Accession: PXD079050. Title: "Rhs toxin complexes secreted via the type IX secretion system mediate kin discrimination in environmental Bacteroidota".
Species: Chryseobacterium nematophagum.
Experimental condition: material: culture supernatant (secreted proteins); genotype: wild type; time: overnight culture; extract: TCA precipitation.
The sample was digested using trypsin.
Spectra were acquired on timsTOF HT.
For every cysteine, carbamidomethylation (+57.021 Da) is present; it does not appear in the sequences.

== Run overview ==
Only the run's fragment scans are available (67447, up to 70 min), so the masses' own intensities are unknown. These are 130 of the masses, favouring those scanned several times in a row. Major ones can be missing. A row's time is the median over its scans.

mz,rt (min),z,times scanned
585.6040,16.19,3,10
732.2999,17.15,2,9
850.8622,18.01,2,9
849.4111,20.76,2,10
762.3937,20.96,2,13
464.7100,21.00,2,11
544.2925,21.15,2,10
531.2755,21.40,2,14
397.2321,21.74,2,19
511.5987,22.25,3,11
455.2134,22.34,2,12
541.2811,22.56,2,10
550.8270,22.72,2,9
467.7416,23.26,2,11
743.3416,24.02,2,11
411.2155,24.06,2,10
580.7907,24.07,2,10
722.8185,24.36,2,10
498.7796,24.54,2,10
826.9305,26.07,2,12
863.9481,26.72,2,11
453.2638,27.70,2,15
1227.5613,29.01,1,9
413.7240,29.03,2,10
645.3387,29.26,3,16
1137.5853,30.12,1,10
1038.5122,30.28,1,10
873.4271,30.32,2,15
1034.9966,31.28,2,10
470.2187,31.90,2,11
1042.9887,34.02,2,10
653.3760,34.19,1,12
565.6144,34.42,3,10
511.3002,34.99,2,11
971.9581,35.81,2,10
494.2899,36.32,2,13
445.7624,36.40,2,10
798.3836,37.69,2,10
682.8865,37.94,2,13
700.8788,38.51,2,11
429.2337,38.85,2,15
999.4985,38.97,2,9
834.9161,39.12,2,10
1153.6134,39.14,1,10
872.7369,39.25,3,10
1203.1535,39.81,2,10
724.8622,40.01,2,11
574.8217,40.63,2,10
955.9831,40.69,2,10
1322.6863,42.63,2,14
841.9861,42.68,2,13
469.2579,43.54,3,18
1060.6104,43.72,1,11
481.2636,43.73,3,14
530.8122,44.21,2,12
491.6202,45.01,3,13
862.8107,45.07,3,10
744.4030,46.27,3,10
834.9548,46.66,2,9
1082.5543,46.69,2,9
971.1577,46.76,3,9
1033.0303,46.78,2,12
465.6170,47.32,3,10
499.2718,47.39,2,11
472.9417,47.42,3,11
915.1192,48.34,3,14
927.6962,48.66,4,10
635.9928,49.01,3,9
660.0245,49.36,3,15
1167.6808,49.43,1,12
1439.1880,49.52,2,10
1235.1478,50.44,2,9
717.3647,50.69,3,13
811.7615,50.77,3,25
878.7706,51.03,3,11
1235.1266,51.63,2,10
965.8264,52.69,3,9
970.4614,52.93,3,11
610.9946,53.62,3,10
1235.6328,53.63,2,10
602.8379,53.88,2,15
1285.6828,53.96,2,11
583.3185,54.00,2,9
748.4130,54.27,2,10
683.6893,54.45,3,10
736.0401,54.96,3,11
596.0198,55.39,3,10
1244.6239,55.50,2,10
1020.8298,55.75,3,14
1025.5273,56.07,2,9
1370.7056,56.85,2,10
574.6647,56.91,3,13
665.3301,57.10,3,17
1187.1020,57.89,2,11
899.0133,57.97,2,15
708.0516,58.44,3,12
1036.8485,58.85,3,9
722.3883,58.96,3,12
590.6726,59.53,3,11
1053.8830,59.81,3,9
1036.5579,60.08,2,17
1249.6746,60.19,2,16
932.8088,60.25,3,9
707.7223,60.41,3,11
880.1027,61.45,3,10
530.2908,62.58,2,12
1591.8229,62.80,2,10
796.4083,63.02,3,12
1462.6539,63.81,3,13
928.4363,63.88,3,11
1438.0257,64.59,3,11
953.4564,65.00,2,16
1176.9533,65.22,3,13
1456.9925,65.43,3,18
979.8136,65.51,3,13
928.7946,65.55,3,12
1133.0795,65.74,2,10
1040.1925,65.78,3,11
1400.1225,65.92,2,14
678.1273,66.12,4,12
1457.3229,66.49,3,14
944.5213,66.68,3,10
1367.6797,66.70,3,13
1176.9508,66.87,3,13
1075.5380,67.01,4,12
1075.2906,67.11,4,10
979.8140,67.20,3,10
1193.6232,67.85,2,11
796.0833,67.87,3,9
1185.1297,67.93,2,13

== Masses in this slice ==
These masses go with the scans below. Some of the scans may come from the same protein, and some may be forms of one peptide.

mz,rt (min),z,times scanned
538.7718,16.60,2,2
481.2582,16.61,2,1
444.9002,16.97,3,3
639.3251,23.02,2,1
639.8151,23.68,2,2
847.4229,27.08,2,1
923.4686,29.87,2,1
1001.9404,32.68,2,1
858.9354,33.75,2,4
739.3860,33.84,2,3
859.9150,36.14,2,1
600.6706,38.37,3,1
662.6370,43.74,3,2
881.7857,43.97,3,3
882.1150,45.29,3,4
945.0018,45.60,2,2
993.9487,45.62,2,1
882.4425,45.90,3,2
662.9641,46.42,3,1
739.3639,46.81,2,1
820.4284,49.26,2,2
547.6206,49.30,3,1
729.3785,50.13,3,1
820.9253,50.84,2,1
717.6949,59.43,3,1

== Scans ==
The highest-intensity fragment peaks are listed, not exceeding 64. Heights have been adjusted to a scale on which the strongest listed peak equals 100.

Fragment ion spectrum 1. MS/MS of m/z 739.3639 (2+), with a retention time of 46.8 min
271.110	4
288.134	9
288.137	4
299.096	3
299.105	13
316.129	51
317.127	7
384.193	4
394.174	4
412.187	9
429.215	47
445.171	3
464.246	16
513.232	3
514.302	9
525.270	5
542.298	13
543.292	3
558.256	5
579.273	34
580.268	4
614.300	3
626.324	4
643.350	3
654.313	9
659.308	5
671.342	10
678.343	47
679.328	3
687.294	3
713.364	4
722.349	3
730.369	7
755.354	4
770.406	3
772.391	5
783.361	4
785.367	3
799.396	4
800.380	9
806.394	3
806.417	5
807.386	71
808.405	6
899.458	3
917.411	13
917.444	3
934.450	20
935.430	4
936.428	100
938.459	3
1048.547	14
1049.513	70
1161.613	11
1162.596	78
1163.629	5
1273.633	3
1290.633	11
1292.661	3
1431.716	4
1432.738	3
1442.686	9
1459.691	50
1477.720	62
Marked peaks: [(936.428, "y8"), (1162.596, "y10"), (807.386, "y7"), (1049.513, "y9"), (1477.720, "prec"), (316.129, "b2"), (429.215, "b3"), (678.343, "y6"), (579.273, "y5"), (464.246, "y4"), (542.298, "b4"), (671.342, "b5"), (800.380, "b6"), (288.134, "a2"), (514.302, "a4"), (654.313, "b5-NH3"), (772.391, "a6"), (783.361, "b6-NH3"), (1273.633, "y11-H2O"), (643.350, "a5"), (899.458, "b7")]
Peptide: WELLQ[Deamidated]Q[Deamidated]VDTSTR - near certain

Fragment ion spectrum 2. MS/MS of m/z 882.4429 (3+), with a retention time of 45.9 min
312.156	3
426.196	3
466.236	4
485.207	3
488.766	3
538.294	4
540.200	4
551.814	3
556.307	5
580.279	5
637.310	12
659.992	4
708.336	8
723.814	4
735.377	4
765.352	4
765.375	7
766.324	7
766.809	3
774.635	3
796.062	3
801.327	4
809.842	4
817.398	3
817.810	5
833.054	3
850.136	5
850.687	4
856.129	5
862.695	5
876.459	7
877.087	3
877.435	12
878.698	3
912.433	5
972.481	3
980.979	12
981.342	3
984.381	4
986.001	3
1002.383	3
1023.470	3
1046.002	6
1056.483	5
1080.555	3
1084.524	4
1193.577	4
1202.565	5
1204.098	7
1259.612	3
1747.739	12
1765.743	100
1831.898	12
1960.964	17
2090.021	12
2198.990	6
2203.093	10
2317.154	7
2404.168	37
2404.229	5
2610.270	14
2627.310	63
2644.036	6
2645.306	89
Marked peaks: [(2645.306, "prec"), (2404.168, "y22"), (1960.964, "y18"), (2090.021, "y19"), (1831.898, "y17"), (980.979, "y18(2+)"), (2203.093, "y20"), (2317.154, "y21"), (1202.565, "y22(2+)"), (556.307, "b5"), (538.294, "b5-H2O"), (1193.577, "y22-H2O(2+)"), (1084.524, "b10-NH3"), (972.481, "y18-NH3(2+)"), (426.196, "b4-NH3"), (312.156, "b3-NH3")]
Peptide: QISNLQ[Deamidated]Q[Deamidated]SISDAEQRGENALKDAK - likely; QISNLQ[Deamidated]QSISDAEQ[Deamidated]RGENALKDAK - long shot; QISNLQQ[Deamidated]SISDAEQRGENALKDAK via the M+1 peak - long shot

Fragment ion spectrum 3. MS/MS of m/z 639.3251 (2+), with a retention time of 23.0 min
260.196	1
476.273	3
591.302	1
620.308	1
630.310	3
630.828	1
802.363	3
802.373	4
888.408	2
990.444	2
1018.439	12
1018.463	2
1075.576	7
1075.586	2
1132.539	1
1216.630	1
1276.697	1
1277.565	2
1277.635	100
Marked peaks: [(1277.635, "prec"), (1018.439, "b9"), (1075.576, "y9"), (802.373, "b7"), (630.310, "prec-H2O(2+)"), (476.273, "y4"), (260.196, "y2"), (591.302, "y5")]
Peptide: SDQSRLDSELK - very likely

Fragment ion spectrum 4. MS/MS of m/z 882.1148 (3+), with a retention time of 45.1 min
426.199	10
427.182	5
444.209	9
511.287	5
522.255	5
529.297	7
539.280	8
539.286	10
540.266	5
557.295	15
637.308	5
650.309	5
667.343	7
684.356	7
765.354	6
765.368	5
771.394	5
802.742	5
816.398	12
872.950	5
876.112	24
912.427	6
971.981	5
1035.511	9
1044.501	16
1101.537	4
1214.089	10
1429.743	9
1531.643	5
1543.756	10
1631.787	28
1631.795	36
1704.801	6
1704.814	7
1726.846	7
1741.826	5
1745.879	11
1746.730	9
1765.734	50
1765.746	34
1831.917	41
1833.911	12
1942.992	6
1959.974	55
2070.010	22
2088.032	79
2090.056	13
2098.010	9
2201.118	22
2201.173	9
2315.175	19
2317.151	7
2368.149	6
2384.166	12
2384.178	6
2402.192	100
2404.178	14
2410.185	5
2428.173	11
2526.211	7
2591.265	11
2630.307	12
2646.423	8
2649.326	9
Marked peaks: [(2402.192, "y22"), (2088.032, "y19"), (1959.974, "y18"), (1831.917, "y17"), (1631.795, "y15"), (876.112, "prec-H2O(3+)"), (2070.010, "y19-H2O"), (2201.118, "y20"), (2315.175, "y21"), (557.295, "b5"), (816.398, "y15(2+)"), (1214.089, "b22(2+)"), (426.199, "b4-H2O"), (1035.511, "y19-H2O(2+)"), (1429.743, "y13"), (444.209, "b4"), (539.280, "b5-H2O"), (667.343, "b6-H2O"), (529.297, "a5"), (1726.846, "y16-H2O"), (2384.178, "y22-H2O"), (427.182, "b4-NH3"), (2410.185, "b22-NH3"), (540.266, "b5-NH3"), (872.950, "y16(2+)"), (971.981, "y18-NH3(2+)")]
Peptide: Q[Deamidated]ISNLQQSISDAEQRGENALKDAK - likely; QISN[Deamidated]LQQSISDAEQRGENALKDAK - long shot
Localization is not certain.

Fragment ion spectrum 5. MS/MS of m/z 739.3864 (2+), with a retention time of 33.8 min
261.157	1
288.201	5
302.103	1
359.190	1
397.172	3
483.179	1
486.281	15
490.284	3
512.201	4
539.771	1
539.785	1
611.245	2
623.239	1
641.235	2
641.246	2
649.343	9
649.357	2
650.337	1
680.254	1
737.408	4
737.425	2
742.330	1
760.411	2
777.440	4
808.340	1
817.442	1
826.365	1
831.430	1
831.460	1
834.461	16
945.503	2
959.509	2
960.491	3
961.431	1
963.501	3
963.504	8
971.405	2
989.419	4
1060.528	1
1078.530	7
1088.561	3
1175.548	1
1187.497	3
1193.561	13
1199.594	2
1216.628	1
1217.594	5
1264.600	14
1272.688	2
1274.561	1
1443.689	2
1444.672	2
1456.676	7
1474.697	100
Marked peaks: [(1217.594, "y10"), (490.284, "y4"), (1088.561, "y9"), (959.509, "y8"), (1199.594, "y10-H2O"), (831.460, "y7"), (359.190, "y3-H2O"), (261.157, "b2")]
Peptide: FLEQ[Deamidated]QNQVLQ[Deamidated]TK - toss-up; FLEQQ[Deamidated]NQVLQ[Deamidated]TK - long shot
Localization is not certain.

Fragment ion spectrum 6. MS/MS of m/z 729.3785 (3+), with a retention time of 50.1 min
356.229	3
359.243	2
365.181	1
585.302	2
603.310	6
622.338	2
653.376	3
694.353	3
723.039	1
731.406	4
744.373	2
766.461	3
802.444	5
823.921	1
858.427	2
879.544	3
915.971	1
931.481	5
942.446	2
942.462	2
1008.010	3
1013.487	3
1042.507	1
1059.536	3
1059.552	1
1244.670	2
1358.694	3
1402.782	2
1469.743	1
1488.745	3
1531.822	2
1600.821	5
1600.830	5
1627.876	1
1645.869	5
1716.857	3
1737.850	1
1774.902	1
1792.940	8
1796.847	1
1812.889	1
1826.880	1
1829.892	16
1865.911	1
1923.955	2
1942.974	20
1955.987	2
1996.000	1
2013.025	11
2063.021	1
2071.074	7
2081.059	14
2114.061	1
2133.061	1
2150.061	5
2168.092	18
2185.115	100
Marked peaks: [(2185.115, "prec"), (1942.974, "y17"), (1829.892, "y16"), (2071.074, "y18"), (603.310, "y5"), (1600.821, "y14"), (802.444, "y7"), (931.481, "y8"), (731.406, "y6"), (1358.694, "y12"), (356.229, "b3"), (1013.487, "b9"), (1059.536, "y9"), (858.427, "y15(2+)"), (359.243, "y3"), (744.373, "y13(2+)"), (585.302, "b5"), (622.338, "y11(2+)"), (942.446, "b8"), (723.039, "prec-H2O(3+)"), (1826.880, "b16")]
Peptide: NKLNDLEDALQQ[Deamidated]AKEDLAR via the M+1 peak - very likely

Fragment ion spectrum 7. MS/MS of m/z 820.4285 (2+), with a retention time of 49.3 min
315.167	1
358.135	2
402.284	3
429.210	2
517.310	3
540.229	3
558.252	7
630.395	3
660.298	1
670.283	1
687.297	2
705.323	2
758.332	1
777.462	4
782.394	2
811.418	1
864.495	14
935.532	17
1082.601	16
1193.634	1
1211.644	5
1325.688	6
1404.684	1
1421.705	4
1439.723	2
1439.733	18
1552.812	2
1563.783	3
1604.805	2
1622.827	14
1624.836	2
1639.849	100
Marked peaks: [(1639.849, "prec"), (935.532, "y8"), (1082.601, "y9"), (864.495, "y7"), (558.252, "b5"), (1325.688, "y11"), (1211.644, "y10"), (777.462, "y6"), (630.395, "y5"), (517.310, "y4"), (402.284, "y3"), (1552.812, "y13"), (429.210, "b4"), (358.135, "internal-NNQ[Deamidated]"), (705.323, "b6"), (1439.723, "y12"), (1193.634, "y10-H2O"), (811.418, "prec-H2O(2+)"), (315.167, "b3")]
Peptide: SLNNQ[Deamidated]FASFIDKVR - near certain

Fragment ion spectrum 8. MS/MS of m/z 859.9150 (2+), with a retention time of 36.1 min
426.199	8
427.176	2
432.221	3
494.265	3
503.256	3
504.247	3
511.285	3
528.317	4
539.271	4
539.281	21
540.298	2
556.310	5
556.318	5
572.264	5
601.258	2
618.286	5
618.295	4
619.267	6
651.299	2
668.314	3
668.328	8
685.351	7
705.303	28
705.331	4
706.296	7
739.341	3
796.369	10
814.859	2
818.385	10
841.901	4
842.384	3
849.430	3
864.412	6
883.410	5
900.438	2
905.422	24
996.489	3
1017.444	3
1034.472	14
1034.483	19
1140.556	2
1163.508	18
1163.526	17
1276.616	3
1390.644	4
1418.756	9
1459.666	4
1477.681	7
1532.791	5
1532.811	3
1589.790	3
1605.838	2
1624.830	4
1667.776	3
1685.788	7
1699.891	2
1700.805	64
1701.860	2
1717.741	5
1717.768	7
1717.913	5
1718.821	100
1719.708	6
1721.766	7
Marked peaks: [(1718.821, "prec"), (705.303, "y6"), (905.422, "y8"), (539.281, "b5-NH3"), (1163.526, "y10"), (1034.472, "y9"), (796.369, "b7-H2O"), (818.385, "y7"), (426.199, "b4-NH3"), (668.328, "b6-NH3"), (1477.681, "y13"), (685.351, "b6"), (883.410, "b8-H2O"), (556.310, "b5"), (618.286, "y5"), (1390.644, "y12"), (1459.666, "y13-H2O"), (528.317, "a5"), (1017.444, "y9-NH3"), (739.341, "y13(2+)"), (503.256, "y4"), (1276.616, "y11"), (432.221, "y3"), (996.489, "b9-H2O"), (601.258, "y5-NH3")]
Peptide: QISNLQ[Deamidated]Q[Deamidated]SISDAEQR - near certain

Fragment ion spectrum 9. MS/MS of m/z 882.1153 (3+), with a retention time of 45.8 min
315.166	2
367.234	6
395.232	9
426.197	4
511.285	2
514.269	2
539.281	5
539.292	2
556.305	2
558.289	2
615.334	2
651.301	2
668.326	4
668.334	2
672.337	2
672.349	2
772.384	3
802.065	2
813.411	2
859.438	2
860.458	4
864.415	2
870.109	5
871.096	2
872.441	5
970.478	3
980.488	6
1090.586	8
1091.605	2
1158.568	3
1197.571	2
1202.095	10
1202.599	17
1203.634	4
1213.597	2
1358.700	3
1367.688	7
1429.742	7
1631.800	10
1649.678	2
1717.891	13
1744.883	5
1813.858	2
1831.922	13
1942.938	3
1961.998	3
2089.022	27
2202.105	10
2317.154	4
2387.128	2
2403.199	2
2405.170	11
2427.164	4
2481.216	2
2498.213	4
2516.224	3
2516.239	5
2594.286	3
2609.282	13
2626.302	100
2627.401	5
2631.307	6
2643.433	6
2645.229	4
Compared with scan 8, this peptide measures about 925.51 Da heavier. Shared peaks include that scan's b5. Moved by the same mass, divided by the ion's charge: scan 8's y10 to 2089.022 (y19 here), y11 to 2202.105 (y20 here), y13 to 2403.199 (y22 here), y13(2+) to 1202.095 (y22(2+) here).
Marked peaks: [(2089.022, "y19"), (1202.599, "y22(2+) M+1"), (1831.922, "y17"), (1202.095, "y22(2+)"), (2202.105, "y20"), (1631.800, "y15"), (1429.742, "y13"), (980.488, "y18(2+)"), (1744.883, "y16"), (2516.239, "y23"), (539.281, "b5-NH3"), (668.326, "b6-NH3"), (2498.213, "b23"), (2427.164, "b22"), (426.197, "b4-NH3"), (1358.700, "y12"), (1158.568, "y21(2+)"), (1942.938, "y18-NH3"), (556.305, "b5"), (2481.216, "b23-NH3"), (315.166, "y3-H2O"), (813.411, "b7"), (615.334, "y11(2+)"), (2403.199, "y22"), (1197.571, "b11-H2O")]
Peptide: QISNLQ[Deamidated]QSISDAEQRGENALKDAK - near certain

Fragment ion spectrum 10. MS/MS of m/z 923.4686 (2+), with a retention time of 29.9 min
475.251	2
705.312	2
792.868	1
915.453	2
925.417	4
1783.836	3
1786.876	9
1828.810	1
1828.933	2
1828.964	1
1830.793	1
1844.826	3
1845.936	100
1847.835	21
Marked peaks: [(1845.936, "prec"), (705.312, "y6")]
Peptide: KQ[Deamidated]ISNLQQSISDAEQR - long shot; KQISNLQQ[Deamidated]SISDAEQR - long shot; KQISNLQ[Deamidated]QSISDAEQR - long shot; KQISN[Deamidated]LQQSISDAEQR - long shot
Localization is not certain.

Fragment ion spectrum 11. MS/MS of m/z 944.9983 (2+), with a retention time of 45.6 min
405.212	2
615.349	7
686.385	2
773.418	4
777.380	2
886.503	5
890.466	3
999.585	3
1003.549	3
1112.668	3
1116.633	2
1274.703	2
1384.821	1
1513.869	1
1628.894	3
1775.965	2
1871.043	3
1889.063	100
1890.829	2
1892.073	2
Marked peaks: -
Peptide: not identified
Some peaks fit a peptide that may have been co-isolated: IFDESGKLILSAPLGSNK, charge 2, m/z 945.02; its peaks: y4 405.212, y6 615.349, y7 686.385, y8 773.418, b7 777.380, y9 886.503, b8 890.466, y10 999.585, b9 1003.549, y11 1112.668, b10 1116.633, b12 1274.703, y14 1384.821, b16 1628.894, y17 1775.965

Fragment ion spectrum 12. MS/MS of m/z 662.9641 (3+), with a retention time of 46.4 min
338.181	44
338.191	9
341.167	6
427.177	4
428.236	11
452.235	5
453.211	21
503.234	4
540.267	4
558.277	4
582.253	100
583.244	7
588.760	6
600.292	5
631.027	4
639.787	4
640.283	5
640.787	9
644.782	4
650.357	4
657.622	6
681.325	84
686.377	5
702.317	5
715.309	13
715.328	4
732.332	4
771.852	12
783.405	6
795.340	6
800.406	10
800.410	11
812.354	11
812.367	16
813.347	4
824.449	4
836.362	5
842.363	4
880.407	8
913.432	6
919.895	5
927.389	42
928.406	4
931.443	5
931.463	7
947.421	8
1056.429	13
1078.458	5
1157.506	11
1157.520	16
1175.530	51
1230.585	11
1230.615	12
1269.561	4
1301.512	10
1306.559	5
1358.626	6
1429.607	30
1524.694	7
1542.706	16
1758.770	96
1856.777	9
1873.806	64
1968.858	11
Marked peaks: [(582.253, "y4"), (1758.770, "y14"), (681.325, "y5"), (1873.806, "y15"), (1175.530, "b10"), (338.181, "y2"), (927.389, "y7"), (1429.607, "y11"), (453.211, "y3"), (812.367, "y6"), (1542.706, "y12"), (1157.520, "b10-H2O"), (715.309, "y11(2+)"), (1056.429, "y8"), (771.852, "y12(2+)"), (800.410, "b7"), (1301.512, "y10"), (1856.777, "y15-NH3"), (931.463, "b8"), (1524.694, "y12-H2O"), (795.340, "y6-NH3"), (913.432, "b8-H2O"), (341.167, "y5(2+)"), (836.362, "y13(2+)"), (1306.559, "b11"), (686.377, "b6"), (928.406, "y15-H2O(2+)"), (558.277, "b5"), (540.267, "b5-H2O"), (644.782, "b11-H2O(2+)"), (427.177, "b4-H2O")]
Peptide: LDSELKNMQ[Deamidated]DMVEDYR - near certain

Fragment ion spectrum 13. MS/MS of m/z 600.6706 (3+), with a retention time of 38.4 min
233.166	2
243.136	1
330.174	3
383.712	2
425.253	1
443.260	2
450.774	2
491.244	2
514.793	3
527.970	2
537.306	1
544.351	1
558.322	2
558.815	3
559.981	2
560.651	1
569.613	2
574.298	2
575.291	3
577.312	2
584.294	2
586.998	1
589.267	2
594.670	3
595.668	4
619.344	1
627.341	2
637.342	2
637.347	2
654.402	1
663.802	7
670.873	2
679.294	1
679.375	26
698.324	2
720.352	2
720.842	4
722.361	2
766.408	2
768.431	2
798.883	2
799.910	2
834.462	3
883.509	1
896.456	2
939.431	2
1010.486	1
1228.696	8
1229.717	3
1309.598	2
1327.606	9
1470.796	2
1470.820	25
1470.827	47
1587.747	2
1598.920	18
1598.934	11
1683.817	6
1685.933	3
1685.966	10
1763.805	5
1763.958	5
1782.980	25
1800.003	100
Marked peaks: [(1800.003, "prec"), (1470.827, "y12"), (679.375, "y11(2+)"), (1598.920, "y13"), (1685.966, "y14"), (1228.696, "y10"), (594.670, "prec-H2O(3+)"), (330.174, "b3"), (834.462, "y14-H2O(2+)"), (514.793, "y8(2+)"), (443.260, "b4"), (425.253, "b4-H2O"), (654.402, "y5-NH3")]
Peptide: NSKIEISELN[Deamidated]RVIQR - likely; NSKIEISELNRVIQ[Deamidated]R - long shot
Localization is not certain.

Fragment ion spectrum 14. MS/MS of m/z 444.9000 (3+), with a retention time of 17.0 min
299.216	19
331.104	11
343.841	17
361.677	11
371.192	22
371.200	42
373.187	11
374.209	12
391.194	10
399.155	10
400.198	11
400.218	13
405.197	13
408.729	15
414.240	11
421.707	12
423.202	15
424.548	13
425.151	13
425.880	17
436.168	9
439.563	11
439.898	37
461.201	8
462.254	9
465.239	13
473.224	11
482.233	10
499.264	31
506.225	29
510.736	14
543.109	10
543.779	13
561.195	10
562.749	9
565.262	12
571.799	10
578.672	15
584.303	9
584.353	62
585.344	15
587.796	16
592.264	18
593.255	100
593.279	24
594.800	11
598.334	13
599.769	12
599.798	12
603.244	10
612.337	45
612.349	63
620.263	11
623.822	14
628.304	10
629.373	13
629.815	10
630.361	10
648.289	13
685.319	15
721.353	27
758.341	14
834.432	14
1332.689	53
Marked peaks: [(593.255, "y5"), (612.349, "b5"), (584.353, "a5"), (1332.689, "prec"), (371.200, "b3"), (499.264, "b4"), (506.225, "y4"), (721.353, "y6"), (834.432, "y7"), (373.187, "y3-H2O"), (414.240, "b7(2+)"), (391.194, "y3"), (482.233, "b4-NH3")]
Peptide: RVDQLKSDQ[Deamidated]SR - near certain

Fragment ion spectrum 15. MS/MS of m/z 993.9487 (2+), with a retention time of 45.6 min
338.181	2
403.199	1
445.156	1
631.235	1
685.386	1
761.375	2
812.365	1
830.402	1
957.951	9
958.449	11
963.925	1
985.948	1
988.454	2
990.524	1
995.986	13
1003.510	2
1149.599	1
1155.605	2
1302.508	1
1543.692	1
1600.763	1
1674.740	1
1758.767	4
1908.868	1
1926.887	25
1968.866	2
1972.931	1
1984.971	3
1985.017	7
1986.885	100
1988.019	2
Marked peaks: [(1986.885, "prec"), (1758.767, "y14"), (338.181, "y2"), (812.365, "y6")]
Peptide: LDSELKNMQ[Deamidated]DMVEDYR - long shot; LDSELKN[Deamidated]MQDMVEDYR - long shot
Localization is not certain.

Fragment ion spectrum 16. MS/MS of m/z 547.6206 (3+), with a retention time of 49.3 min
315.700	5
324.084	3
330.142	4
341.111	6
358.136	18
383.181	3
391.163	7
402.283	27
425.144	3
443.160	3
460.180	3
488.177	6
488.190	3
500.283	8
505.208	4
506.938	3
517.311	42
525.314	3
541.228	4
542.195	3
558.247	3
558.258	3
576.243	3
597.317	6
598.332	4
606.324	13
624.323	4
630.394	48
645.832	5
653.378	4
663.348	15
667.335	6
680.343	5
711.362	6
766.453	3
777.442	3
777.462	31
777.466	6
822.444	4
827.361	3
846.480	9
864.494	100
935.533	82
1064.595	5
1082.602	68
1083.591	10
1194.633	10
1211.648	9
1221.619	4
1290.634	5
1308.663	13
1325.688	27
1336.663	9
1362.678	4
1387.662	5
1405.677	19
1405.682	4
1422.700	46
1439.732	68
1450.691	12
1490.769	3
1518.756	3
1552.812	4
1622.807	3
Marked peaks: [(864.494, "y7"), (935.533, "y8"), (1082.602, "y9"), (1439.732, "y12"), (630.394, "y5"), (1422.700, "y12-NH3"), (517.311, "y4"), (777.462, "y6"), (1325.688, "y11"), (402.283, "y3"), (358.136, "internal-NNQ[Deamidated]"), (663.348, "y11(2+)"), (606.324, "y10(2+)"), (1308.663, "y11-NH3"), (846.480, "y7-H2O"), (1211.648, "y10"), (500.283, "y4-NH3"), (391.163, "internal-NQ[Deamidated]F"), (711.362, "y12-H2O(2+)"), (597.317, "y10-H2O(2+)"), (1064.595, "y9-H2O"), (315.700, "y5(2+)"), (505.208, "internal-NNQ[Deamidated]F"), (541.228, "b5-NH3"), (1552.812, "y13"), (558.247, "b5")]
Peptide: SLNNQ[Deamidated]FASFIDKVR via the M+1 peak - very likely

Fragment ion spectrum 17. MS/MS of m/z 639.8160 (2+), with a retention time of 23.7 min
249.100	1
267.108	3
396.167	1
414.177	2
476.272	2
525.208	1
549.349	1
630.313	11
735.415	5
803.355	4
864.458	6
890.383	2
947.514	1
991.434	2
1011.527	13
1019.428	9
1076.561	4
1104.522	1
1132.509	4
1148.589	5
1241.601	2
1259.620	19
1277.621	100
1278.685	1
Compared with scan 3, this peptide measures about 0.98 Da heavier. The peaks in common include that scan's y4. Shifted by that mass: that scan's b7 to 803.355, b9 to 1019.428, y9 to 1076.561.
Marked peaks: [(1019.428, "b9"), (1076.561, "y9"), (803.355, "b7"), (1132.509, "b10"), (476.272, "y4"), (991.434, "a9"), (890.383, "b8"), (1104.522, "a10"), (947.514, "y8")]
Peptide: SDQ[Deamidated]SRLDSELK - very likely

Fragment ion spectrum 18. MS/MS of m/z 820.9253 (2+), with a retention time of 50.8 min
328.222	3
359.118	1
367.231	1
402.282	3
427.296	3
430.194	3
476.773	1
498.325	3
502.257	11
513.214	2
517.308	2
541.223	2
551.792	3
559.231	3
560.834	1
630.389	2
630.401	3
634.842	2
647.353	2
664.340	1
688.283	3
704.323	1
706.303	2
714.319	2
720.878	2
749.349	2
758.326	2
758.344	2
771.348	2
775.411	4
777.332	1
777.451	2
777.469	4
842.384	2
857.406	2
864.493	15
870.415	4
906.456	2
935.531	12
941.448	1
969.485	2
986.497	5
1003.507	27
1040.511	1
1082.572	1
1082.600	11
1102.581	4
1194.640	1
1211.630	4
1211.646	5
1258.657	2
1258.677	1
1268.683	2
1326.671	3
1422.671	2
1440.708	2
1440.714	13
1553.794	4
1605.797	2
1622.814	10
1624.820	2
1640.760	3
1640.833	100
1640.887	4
Against scan 7, this peptide measures about 0.99 Da heavier. Recurring here: that scan's y3, y4, y5, y6, y7, y8, y9 and y10. Shifted by that mass: that scan's b4 to 430.194, b6 to 706.303, y11 to 1326.671, y12 to 1440.714, y13 to 1553.794.
Marked peaks: [(1640.833, "prec"), (864.493, "y7"), (1440.714, "y12"), (935.531, "y8"), (1082.600, "y9"), (1211.646, "y10"), (777.469, "y6"), (1553.794, "y13"), (688.283, "b6-H2O"), (402.282, "y3"), (559.231, "b5"), (1326.671, "y11"), (430.194, "b4"), (517.308, "y4"), (541.223, "b5-H2O"), (630.389, "y5"), (706.303, "b6"), (749.349, "a7"), (359.118, "internal-NN[Deamidated]Q[Deamidated]"), (777.332, "b7")]
Peptide: SLNN[Deamidated]Q[Deamidated]FASFIDKVR - very likely

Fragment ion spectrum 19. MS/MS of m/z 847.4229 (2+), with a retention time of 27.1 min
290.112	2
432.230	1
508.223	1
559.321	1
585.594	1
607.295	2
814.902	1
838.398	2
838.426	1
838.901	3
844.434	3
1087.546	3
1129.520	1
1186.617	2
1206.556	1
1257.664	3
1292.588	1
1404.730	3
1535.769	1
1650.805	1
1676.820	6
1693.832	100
Marked peaks: -
Peptide: unknown

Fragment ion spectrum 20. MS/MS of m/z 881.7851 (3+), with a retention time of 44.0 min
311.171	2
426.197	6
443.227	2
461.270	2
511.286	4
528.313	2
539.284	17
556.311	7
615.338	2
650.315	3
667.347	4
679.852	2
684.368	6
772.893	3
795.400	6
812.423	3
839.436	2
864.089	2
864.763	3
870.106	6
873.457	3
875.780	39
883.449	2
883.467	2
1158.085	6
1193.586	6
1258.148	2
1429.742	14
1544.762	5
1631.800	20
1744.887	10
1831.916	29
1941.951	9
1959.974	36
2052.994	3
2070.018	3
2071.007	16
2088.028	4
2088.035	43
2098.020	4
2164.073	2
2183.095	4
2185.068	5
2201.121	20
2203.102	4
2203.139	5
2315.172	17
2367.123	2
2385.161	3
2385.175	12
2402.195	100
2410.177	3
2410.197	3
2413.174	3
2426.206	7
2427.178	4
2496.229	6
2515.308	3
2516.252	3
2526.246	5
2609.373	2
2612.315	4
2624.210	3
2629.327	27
Compared with scan 9, the neutral mass is about 0.99 Da lighter. Shared peaks include scan 9's b5, y11(2+), y13, y15, y16 and y17. Shifted by that mass, divided by the ion's charge: that scan's b7 to 812.423, b22 to 2426.206, y19 to 2088.028, y20 to 2201.121, y21(2+) to 1158.085.
Marked peaks: [(2402.195, "y22"), (875.780, "prec-H2O(3+)"), (1959.974, "y18"), (1831.916, "y17"), (1631.800, "y15"), (2201.121, "y20"), (2315.172, "y21"), (539.284, "b5-NH3"), (2071.007, "y19-NH3"), (1429.742, "y13"), (1744.887, "y16"), (1941.951, "y18-H2O"), (2426.206, "b22"), (556.311, "b5"), (1158.085, "y21(2+)"), (795.400, "b7-NH3"), (684.368, "b6"), (426.197, "b4-NH3"), (1544.762, "y14"), (2183.095, "b20"), (2088.028, "y19"), (667.347, "b6-NH3"), (2515.308, "y23"), (2052.994, "b19-NH3"), (812.423, "b7"), (2070.018, "b19"), (2385.161, "y22-NH3"), (772.893, "y14(2+)"), (679.852, "y12(2+)"), (443.227, "b4"), (615.338, "y11(2+)"), (1258.148, "y23(2+)"), (528.313, "a5"), (311.171, "b3-H2O"), (461.270, "y4")]
Peptide: QISNLQQSISDAEQRGENALKDAK - near certain

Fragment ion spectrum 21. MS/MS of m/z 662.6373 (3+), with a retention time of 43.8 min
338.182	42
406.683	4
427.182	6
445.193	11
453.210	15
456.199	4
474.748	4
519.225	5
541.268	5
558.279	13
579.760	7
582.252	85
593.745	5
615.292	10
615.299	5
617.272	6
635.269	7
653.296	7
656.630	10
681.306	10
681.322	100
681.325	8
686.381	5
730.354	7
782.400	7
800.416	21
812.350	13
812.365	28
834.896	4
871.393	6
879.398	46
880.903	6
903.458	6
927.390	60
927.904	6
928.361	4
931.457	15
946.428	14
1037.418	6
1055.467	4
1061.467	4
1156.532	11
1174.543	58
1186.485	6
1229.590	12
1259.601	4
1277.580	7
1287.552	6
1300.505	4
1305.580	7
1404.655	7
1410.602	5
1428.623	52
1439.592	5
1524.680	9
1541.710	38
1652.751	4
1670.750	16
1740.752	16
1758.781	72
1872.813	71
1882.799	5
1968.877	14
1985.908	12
Against scan 12, this peptide measures about 0.98 Da lighter. Shared peaks include that scan's b7, b8, y2, y3, y4, y5, y6 and y7. Shifted by that mass: scan 12's b10 to 1174.543, b11 to 1305.580, y11 to 1428.623, y12 to 1541.710, y15 to 1872.813.
Marked peaks: [(681.322, "y5"), (582.252, "y4"), (1872.813, "y15"), (927.390, "y7"), (1174.543, "b10"), (1428.623, "y11"), (879.398, "y14(2+)"), (338.182, "y2"), (1541.710, "y12"), (812.365, "y6"), (800.416, "b7"), (1670.750, "y13"), (1740.752, "y14-NH3"), (453.210, "y3"), (931.457, "b8"), (558.279, "b5"), (1985.908, "prec"), (1156.532, "b10-H2O"), (445.193, "b4"), (656.630, "prec-H2O(3+)"), (1524.680, "y12-NH3"), (782.400, "b7-H2O"), (1277.580, "a11"), (1305.580, "b11"), (1404.655, "b12"), (653.296, "b11(2+)"), (1186.485, "y9"), (427.182, "b4-H2O"), (903.458, "a8"), (927.904, "y15-H2O(2+)"), (593.745, "y9(2+)"), (1410.602, "y11-H2O"), (686.381, "b6"), (519.225, "y8-H2O(2+)"), (1652.751, "y13-H2O"), (406.683, "y6(2+)")]
Peptide: LDSELKNMQDMVEDYR - near certain

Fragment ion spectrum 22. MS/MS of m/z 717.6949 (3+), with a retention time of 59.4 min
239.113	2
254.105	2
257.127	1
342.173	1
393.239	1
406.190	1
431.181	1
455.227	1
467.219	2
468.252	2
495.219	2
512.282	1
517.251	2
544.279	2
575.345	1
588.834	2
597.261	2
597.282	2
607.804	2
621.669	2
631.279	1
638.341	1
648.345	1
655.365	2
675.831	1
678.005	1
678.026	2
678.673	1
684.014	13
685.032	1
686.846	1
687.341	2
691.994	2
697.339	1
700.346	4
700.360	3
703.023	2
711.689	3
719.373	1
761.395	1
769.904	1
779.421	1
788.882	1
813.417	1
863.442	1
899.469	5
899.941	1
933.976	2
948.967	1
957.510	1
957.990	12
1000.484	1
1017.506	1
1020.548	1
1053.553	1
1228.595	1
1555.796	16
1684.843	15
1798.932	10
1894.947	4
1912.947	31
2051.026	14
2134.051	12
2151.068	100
Marked peaks: [(2151.068, "prec"), (1912.947, "y15"), (1555.796, "y12"), (1684.843, "y13"), (899.469, "y14(2+)"), (1894.947, "y15-H2O"), (711.689, "prec-H2O(3+)"), (239.113, "b2"), (655.365, "y5-NH3"), (467.219, "b4"), (495.219, "internal-HN[Deamidated]LE"), (648.345, "y10(2+)"), (342.173, "internal-INN"), (393.239, "y6(2+)")]
Peptide: THN[Deamidated]LEPYFESFINNLRR - likely

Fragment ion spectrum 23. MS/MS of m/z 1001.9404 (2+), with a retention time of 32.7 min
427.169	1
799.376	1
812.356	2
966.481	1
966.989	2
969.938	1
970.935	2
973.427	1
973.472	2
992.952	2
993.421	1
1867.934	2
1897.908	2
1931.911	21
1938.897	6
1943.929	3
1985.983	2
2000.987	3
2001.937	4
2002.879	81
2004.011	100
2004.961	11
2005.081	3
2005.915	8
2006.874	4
Marked peaks: [(2002.879, "prec"), (812.356, "y6"), (992.952, "prec-H2O(2+)"), (969.938, "prec-CH4SO(2+)"), (993.421, "prec-NH3(2+)")]
Peptide: LDSELKNM[Oxidation]Q[Deamidated]DMVEDYR - long shot; LDSELKN[Deamidated]M[Oxidation]QDMVEDYR - long shot
Localization is not certain.

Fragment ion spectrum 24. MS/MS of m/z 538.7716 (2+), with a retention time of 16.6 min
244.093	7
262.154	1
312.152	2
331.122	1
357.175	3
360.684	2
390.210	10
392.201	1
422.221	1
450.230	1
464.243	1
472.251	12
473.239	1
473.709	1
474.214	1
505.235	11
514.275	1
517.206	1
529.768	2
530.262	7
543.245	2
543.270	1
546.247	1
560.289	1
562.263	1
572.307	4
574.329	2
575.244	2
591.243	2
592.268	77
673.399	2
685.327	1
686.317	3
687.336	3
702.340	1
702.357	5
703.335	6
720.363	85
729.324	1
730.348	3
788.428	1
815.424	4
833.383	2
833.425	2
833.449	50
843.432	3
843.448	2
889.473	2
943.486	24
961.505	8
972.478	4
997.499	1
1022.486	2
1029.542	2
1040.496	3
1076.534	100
Marked peaks: [(1076.534, "prec"), (720.363, "y6"), (592.268, "y5"), (833.449, "y7"), (943.486, "y8-H2O"), (472.251, "y8-H2O(2+)"), (505.235, "y4"), (390.210, "y3"), (961.505, "y8"), (530.262, "prec-NH3(2+)"), (244.093, "b2"), (703.335, "y6-NH3"), (702.357, "y6-H2O"), (815.424, "y7-H2O"), (572.307, "b5"), (687.336, "b6"), (357.175, "b3"), (360.684, "y6(2+)"), (575.244, "y5-NH3"), (529.768, "prec-H2O(2+)"), (262.154, "y2")]
Peptide: DQLKSDQSR - near certain

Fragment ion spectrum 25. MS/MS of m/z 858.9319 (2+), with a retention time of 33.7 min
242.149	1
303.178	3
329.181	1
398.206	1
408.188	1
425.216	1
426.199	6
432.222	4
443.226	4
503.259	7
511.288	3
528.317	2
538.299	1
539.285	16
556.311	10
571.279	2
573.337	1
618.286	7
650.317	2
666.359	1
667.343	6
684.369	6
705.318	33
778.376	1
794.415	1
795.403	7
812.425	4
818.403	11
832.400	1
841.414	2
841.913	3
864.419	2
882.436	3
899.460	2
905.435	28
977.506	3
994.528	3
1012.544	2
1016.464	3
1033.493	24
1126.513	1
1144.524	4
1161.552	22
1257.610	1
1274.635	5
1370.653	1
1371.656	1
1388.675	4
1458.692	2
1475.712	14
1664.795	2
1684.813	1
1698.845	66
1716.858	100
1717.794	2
Compared with scan 8, this peptide measures about 1.97 Da lighter. Recurring here: scan 8's b5, y3, y4, y5, y6, y7 and y8. Shifted by that mass: scan 8's y10 to 1161.552, y11 to 1274.635, y12 to 1388.675, y13 to 1475.712.
Marked peaks: [(1716.858, "prec"), (705.318, "y6"), (905.435, "y8"), (1033.493, "y9"), (1161.552, "y10"), (539.285, "b5-NH3"), (1475.712, "y13"), (818.403, "y7"), (556.311, "b5"), (503.259, "y4"), (618.286, "y5"), (795.403, "b7-NH3"), (684.369, "b6"), (667.343, "b6-NH3"), (426.199, "b4-NH3"), (1274.635, "y11"), (812.425, "b7"), (1388.675, "y12"), (432.222, "y3"), (443.226, "b4"), (1144.524, "y10-NH3"), (882.436, "b8-NH3"), (994.528, "b9-H2O"), (303.178, "y2"), (1016.464, "y9-NH3"), (1012.544, "b9"), (899.460, "b8"), (1458.692, "y13-NH3"), (528.317, "a5"), (329.181, "b3"), (666.359, "b6-H2O"), (1257.610, "y11-NH3"), (425.216, "b4-H2O"), (242.149, "b2"), (794.415, "b7-H2O"), (1371.656, "y12-NH3"), (538.299, "b5-H2O")]
Peptide: QISNLQQSISDAEQR - near certain

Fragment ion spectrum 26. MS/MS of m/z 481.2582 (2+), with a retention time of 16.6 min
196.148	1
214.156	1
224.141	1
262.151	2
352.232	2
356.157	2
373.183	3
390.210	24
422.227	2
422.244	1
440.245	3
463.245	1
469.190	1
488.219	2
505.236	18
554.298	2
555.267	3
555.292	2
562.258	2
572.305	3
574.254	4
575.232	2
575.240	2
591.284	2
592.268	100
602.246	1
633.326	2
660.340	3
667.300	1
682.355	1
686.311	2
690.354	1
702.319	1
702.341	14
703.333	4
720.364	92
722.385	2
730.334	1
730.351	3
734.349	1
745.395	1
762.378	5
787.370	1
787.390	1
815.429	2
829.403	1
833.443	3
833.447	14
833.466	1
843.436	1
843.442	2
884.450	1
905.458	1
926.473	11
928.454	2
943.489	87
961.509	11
Relative to scan 24, this peptide measures about 115.03 Da lighter. Recurring here: scan 24's y2, y3, y4, y5, y6 and y7. Shifted by that mass: that scan's b6 to 572.305 (b5 here).
Marked peaks: [(592.268, "y5"), (720.364, "y6"), (390.210, "y3"), (505.236, "y4"), (833.447, "y7"), (961.509, "prec"), (574.254, "y5-H2O"), (703.333, "y6-NH3"), (373.183, "y3-NH3"), (572.305, "b5"), (352.232, "b3-H2O"), (554.298, "b5-H2O"), (262.151, "y2"), (575.240, "y5-NH3"), (815.429, "y7-H2O"), (214.156, "a2"), (224.141, "b2-H2O"), (682.355, "b6-H2O"), (787.390, "b7")]
Peptide: QLKSDQSR - near certain

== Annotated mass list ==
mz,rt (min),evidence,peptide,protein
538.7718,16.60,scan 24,DQLKSDQSR,"KRT1 of Homo sapiens (or a close relative), a contaminant"
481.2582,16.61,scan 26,QLKSDQSR,"KRT1 of Homo sapiens (or a close relative), a contaminant"
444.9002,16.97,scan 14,RVDQLKSDQ[Deamidated]SR,"KRT1 of Homo sapiens (or a close relative), a contaminant"
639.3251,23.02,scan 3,SDQSRLDSELK,"KRT1 of Homo sapiens (or a close relative), a contaminant"
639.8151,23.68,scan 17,SDQ[Deamidated]SRLDSELK,"KRT1 of Homo sapiens (or a close relative), a contaminant"
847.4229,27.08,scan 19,unknown,-
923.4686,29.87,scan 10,KQ[Deamidated]ISNLQQSISDAEQR (only a guess),"KRT1 of Homo sapiens (or a close relative), a contaminant, if the peptide is right"
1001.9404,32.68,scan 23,LDSELKNM[Oxidation]Q[Deamidated]DMVEDYR (only a guess),"KRT1 of Homo sapiens (or a close relative), a contaminant, if the peptide is right"
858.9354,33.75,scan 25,QISNLQQSISDAEQR,"KRT1 of Homo sapiens (or a close relative), a contaminant"
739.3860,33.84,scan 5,FLEQ[Deamidated]QNQVLQ[Deamidated]TK (only a guess),"KRT1 of Homo sapiens (or a close relative), a contaminant, if the peptide is right"
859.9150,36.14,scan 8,QISNLQ[Deamidated]Q[Deamidated]SISDAEQR,"KRT1 of Homo sapiens (or a close relative), a contaminant"
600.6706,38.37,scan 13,NSKIEISELN[Deamidated]RVIQR (site uncertain),"KRT1 of Homo sapiens (or a close relative), a contaminant"
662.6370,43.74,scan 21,LDSELKNMQDMVEDYR,"KRT1 of Homo sapiens (or a close relative), a contaminant"
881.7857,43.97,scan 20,QISNLQQSISDAEQRGENALKDAK,"KRT1 of Homo sapiens (or a close relative), a contaminant"
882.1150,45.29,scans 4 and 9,QISNLQ[Deamidated]QSISDAEQRGENALKDAK,"KRT1 of Homo sapiens (or a close relative), a contaminant"
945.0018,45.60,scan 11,unknown,-
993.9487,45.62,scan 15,LDSELKNMQ[Deamidated]DMVEDYR (only a guess),"KRT1 of Homo sapiens (or a close relative), a contaminant, if the peptide is right"
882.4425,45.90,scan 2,QISNLQ[Deamidated]Q[Deamidated]SISDAEQRGENALKDAK (uncertain),"KRT1 of Homo sapiens (or a close relative), a contaminant, if the peptide is right"
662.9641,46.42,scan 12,LDSELKNMQ[Deamidated]DMVEDYR,"KRT1 of Homo sapiens (or a close relative), a contaminant"
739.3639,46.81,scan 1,WELLQ[Deamidated]Q[Deamidated]VDTSTR,"KRT1 of Homo sapiens (or a close relative), a contaminant"
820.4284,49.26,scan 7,SLNNQ[Deamidated]FASFIDKVR,"KRT1 of Homo sapiens (or a close relative), a contaminant"
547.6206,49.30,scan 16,SLNNQ[Deamidated]FASFIDKVR via the M+1 peak,"KRT1 of Homo sapiens (or a close relative), a contaminant"
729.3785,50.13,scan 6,NKLNDLEDALQQ[Deamidated]AKEDLAR via the M+1 peak,"KRT1 of Homo sapiens (or a close relative), a contaminant"
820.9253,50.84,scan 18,SLNN[Deamidated]Q[Deamidated]FASFIDKVR,"KRT1 of Homo sapiens (or a close relative), a contaminant"
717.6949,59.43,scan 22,THN[Deamidated]LEPYFESFINNLRR (uncertain),"KRT1 of Homo sapiens (or a close relative), a contaminant, if the peptide is right"

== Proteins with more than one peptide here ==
- Scans 1, 3, 4, 6, 7, 8, 9, 12, 13, 14, 16, 17, 18, 20, 21, 24, 25 and 26: 11 peptides of Keratin, type II cytoskeletal 1 (KRT1, P04264, Homo sapiens), a common contaminant. These scans cover residues 186-199, 212-223, 241-267, 393-407 and 418-460 of its 644 residues. Scans 2, 5, 10, 15, 22 and 23 may belong here too.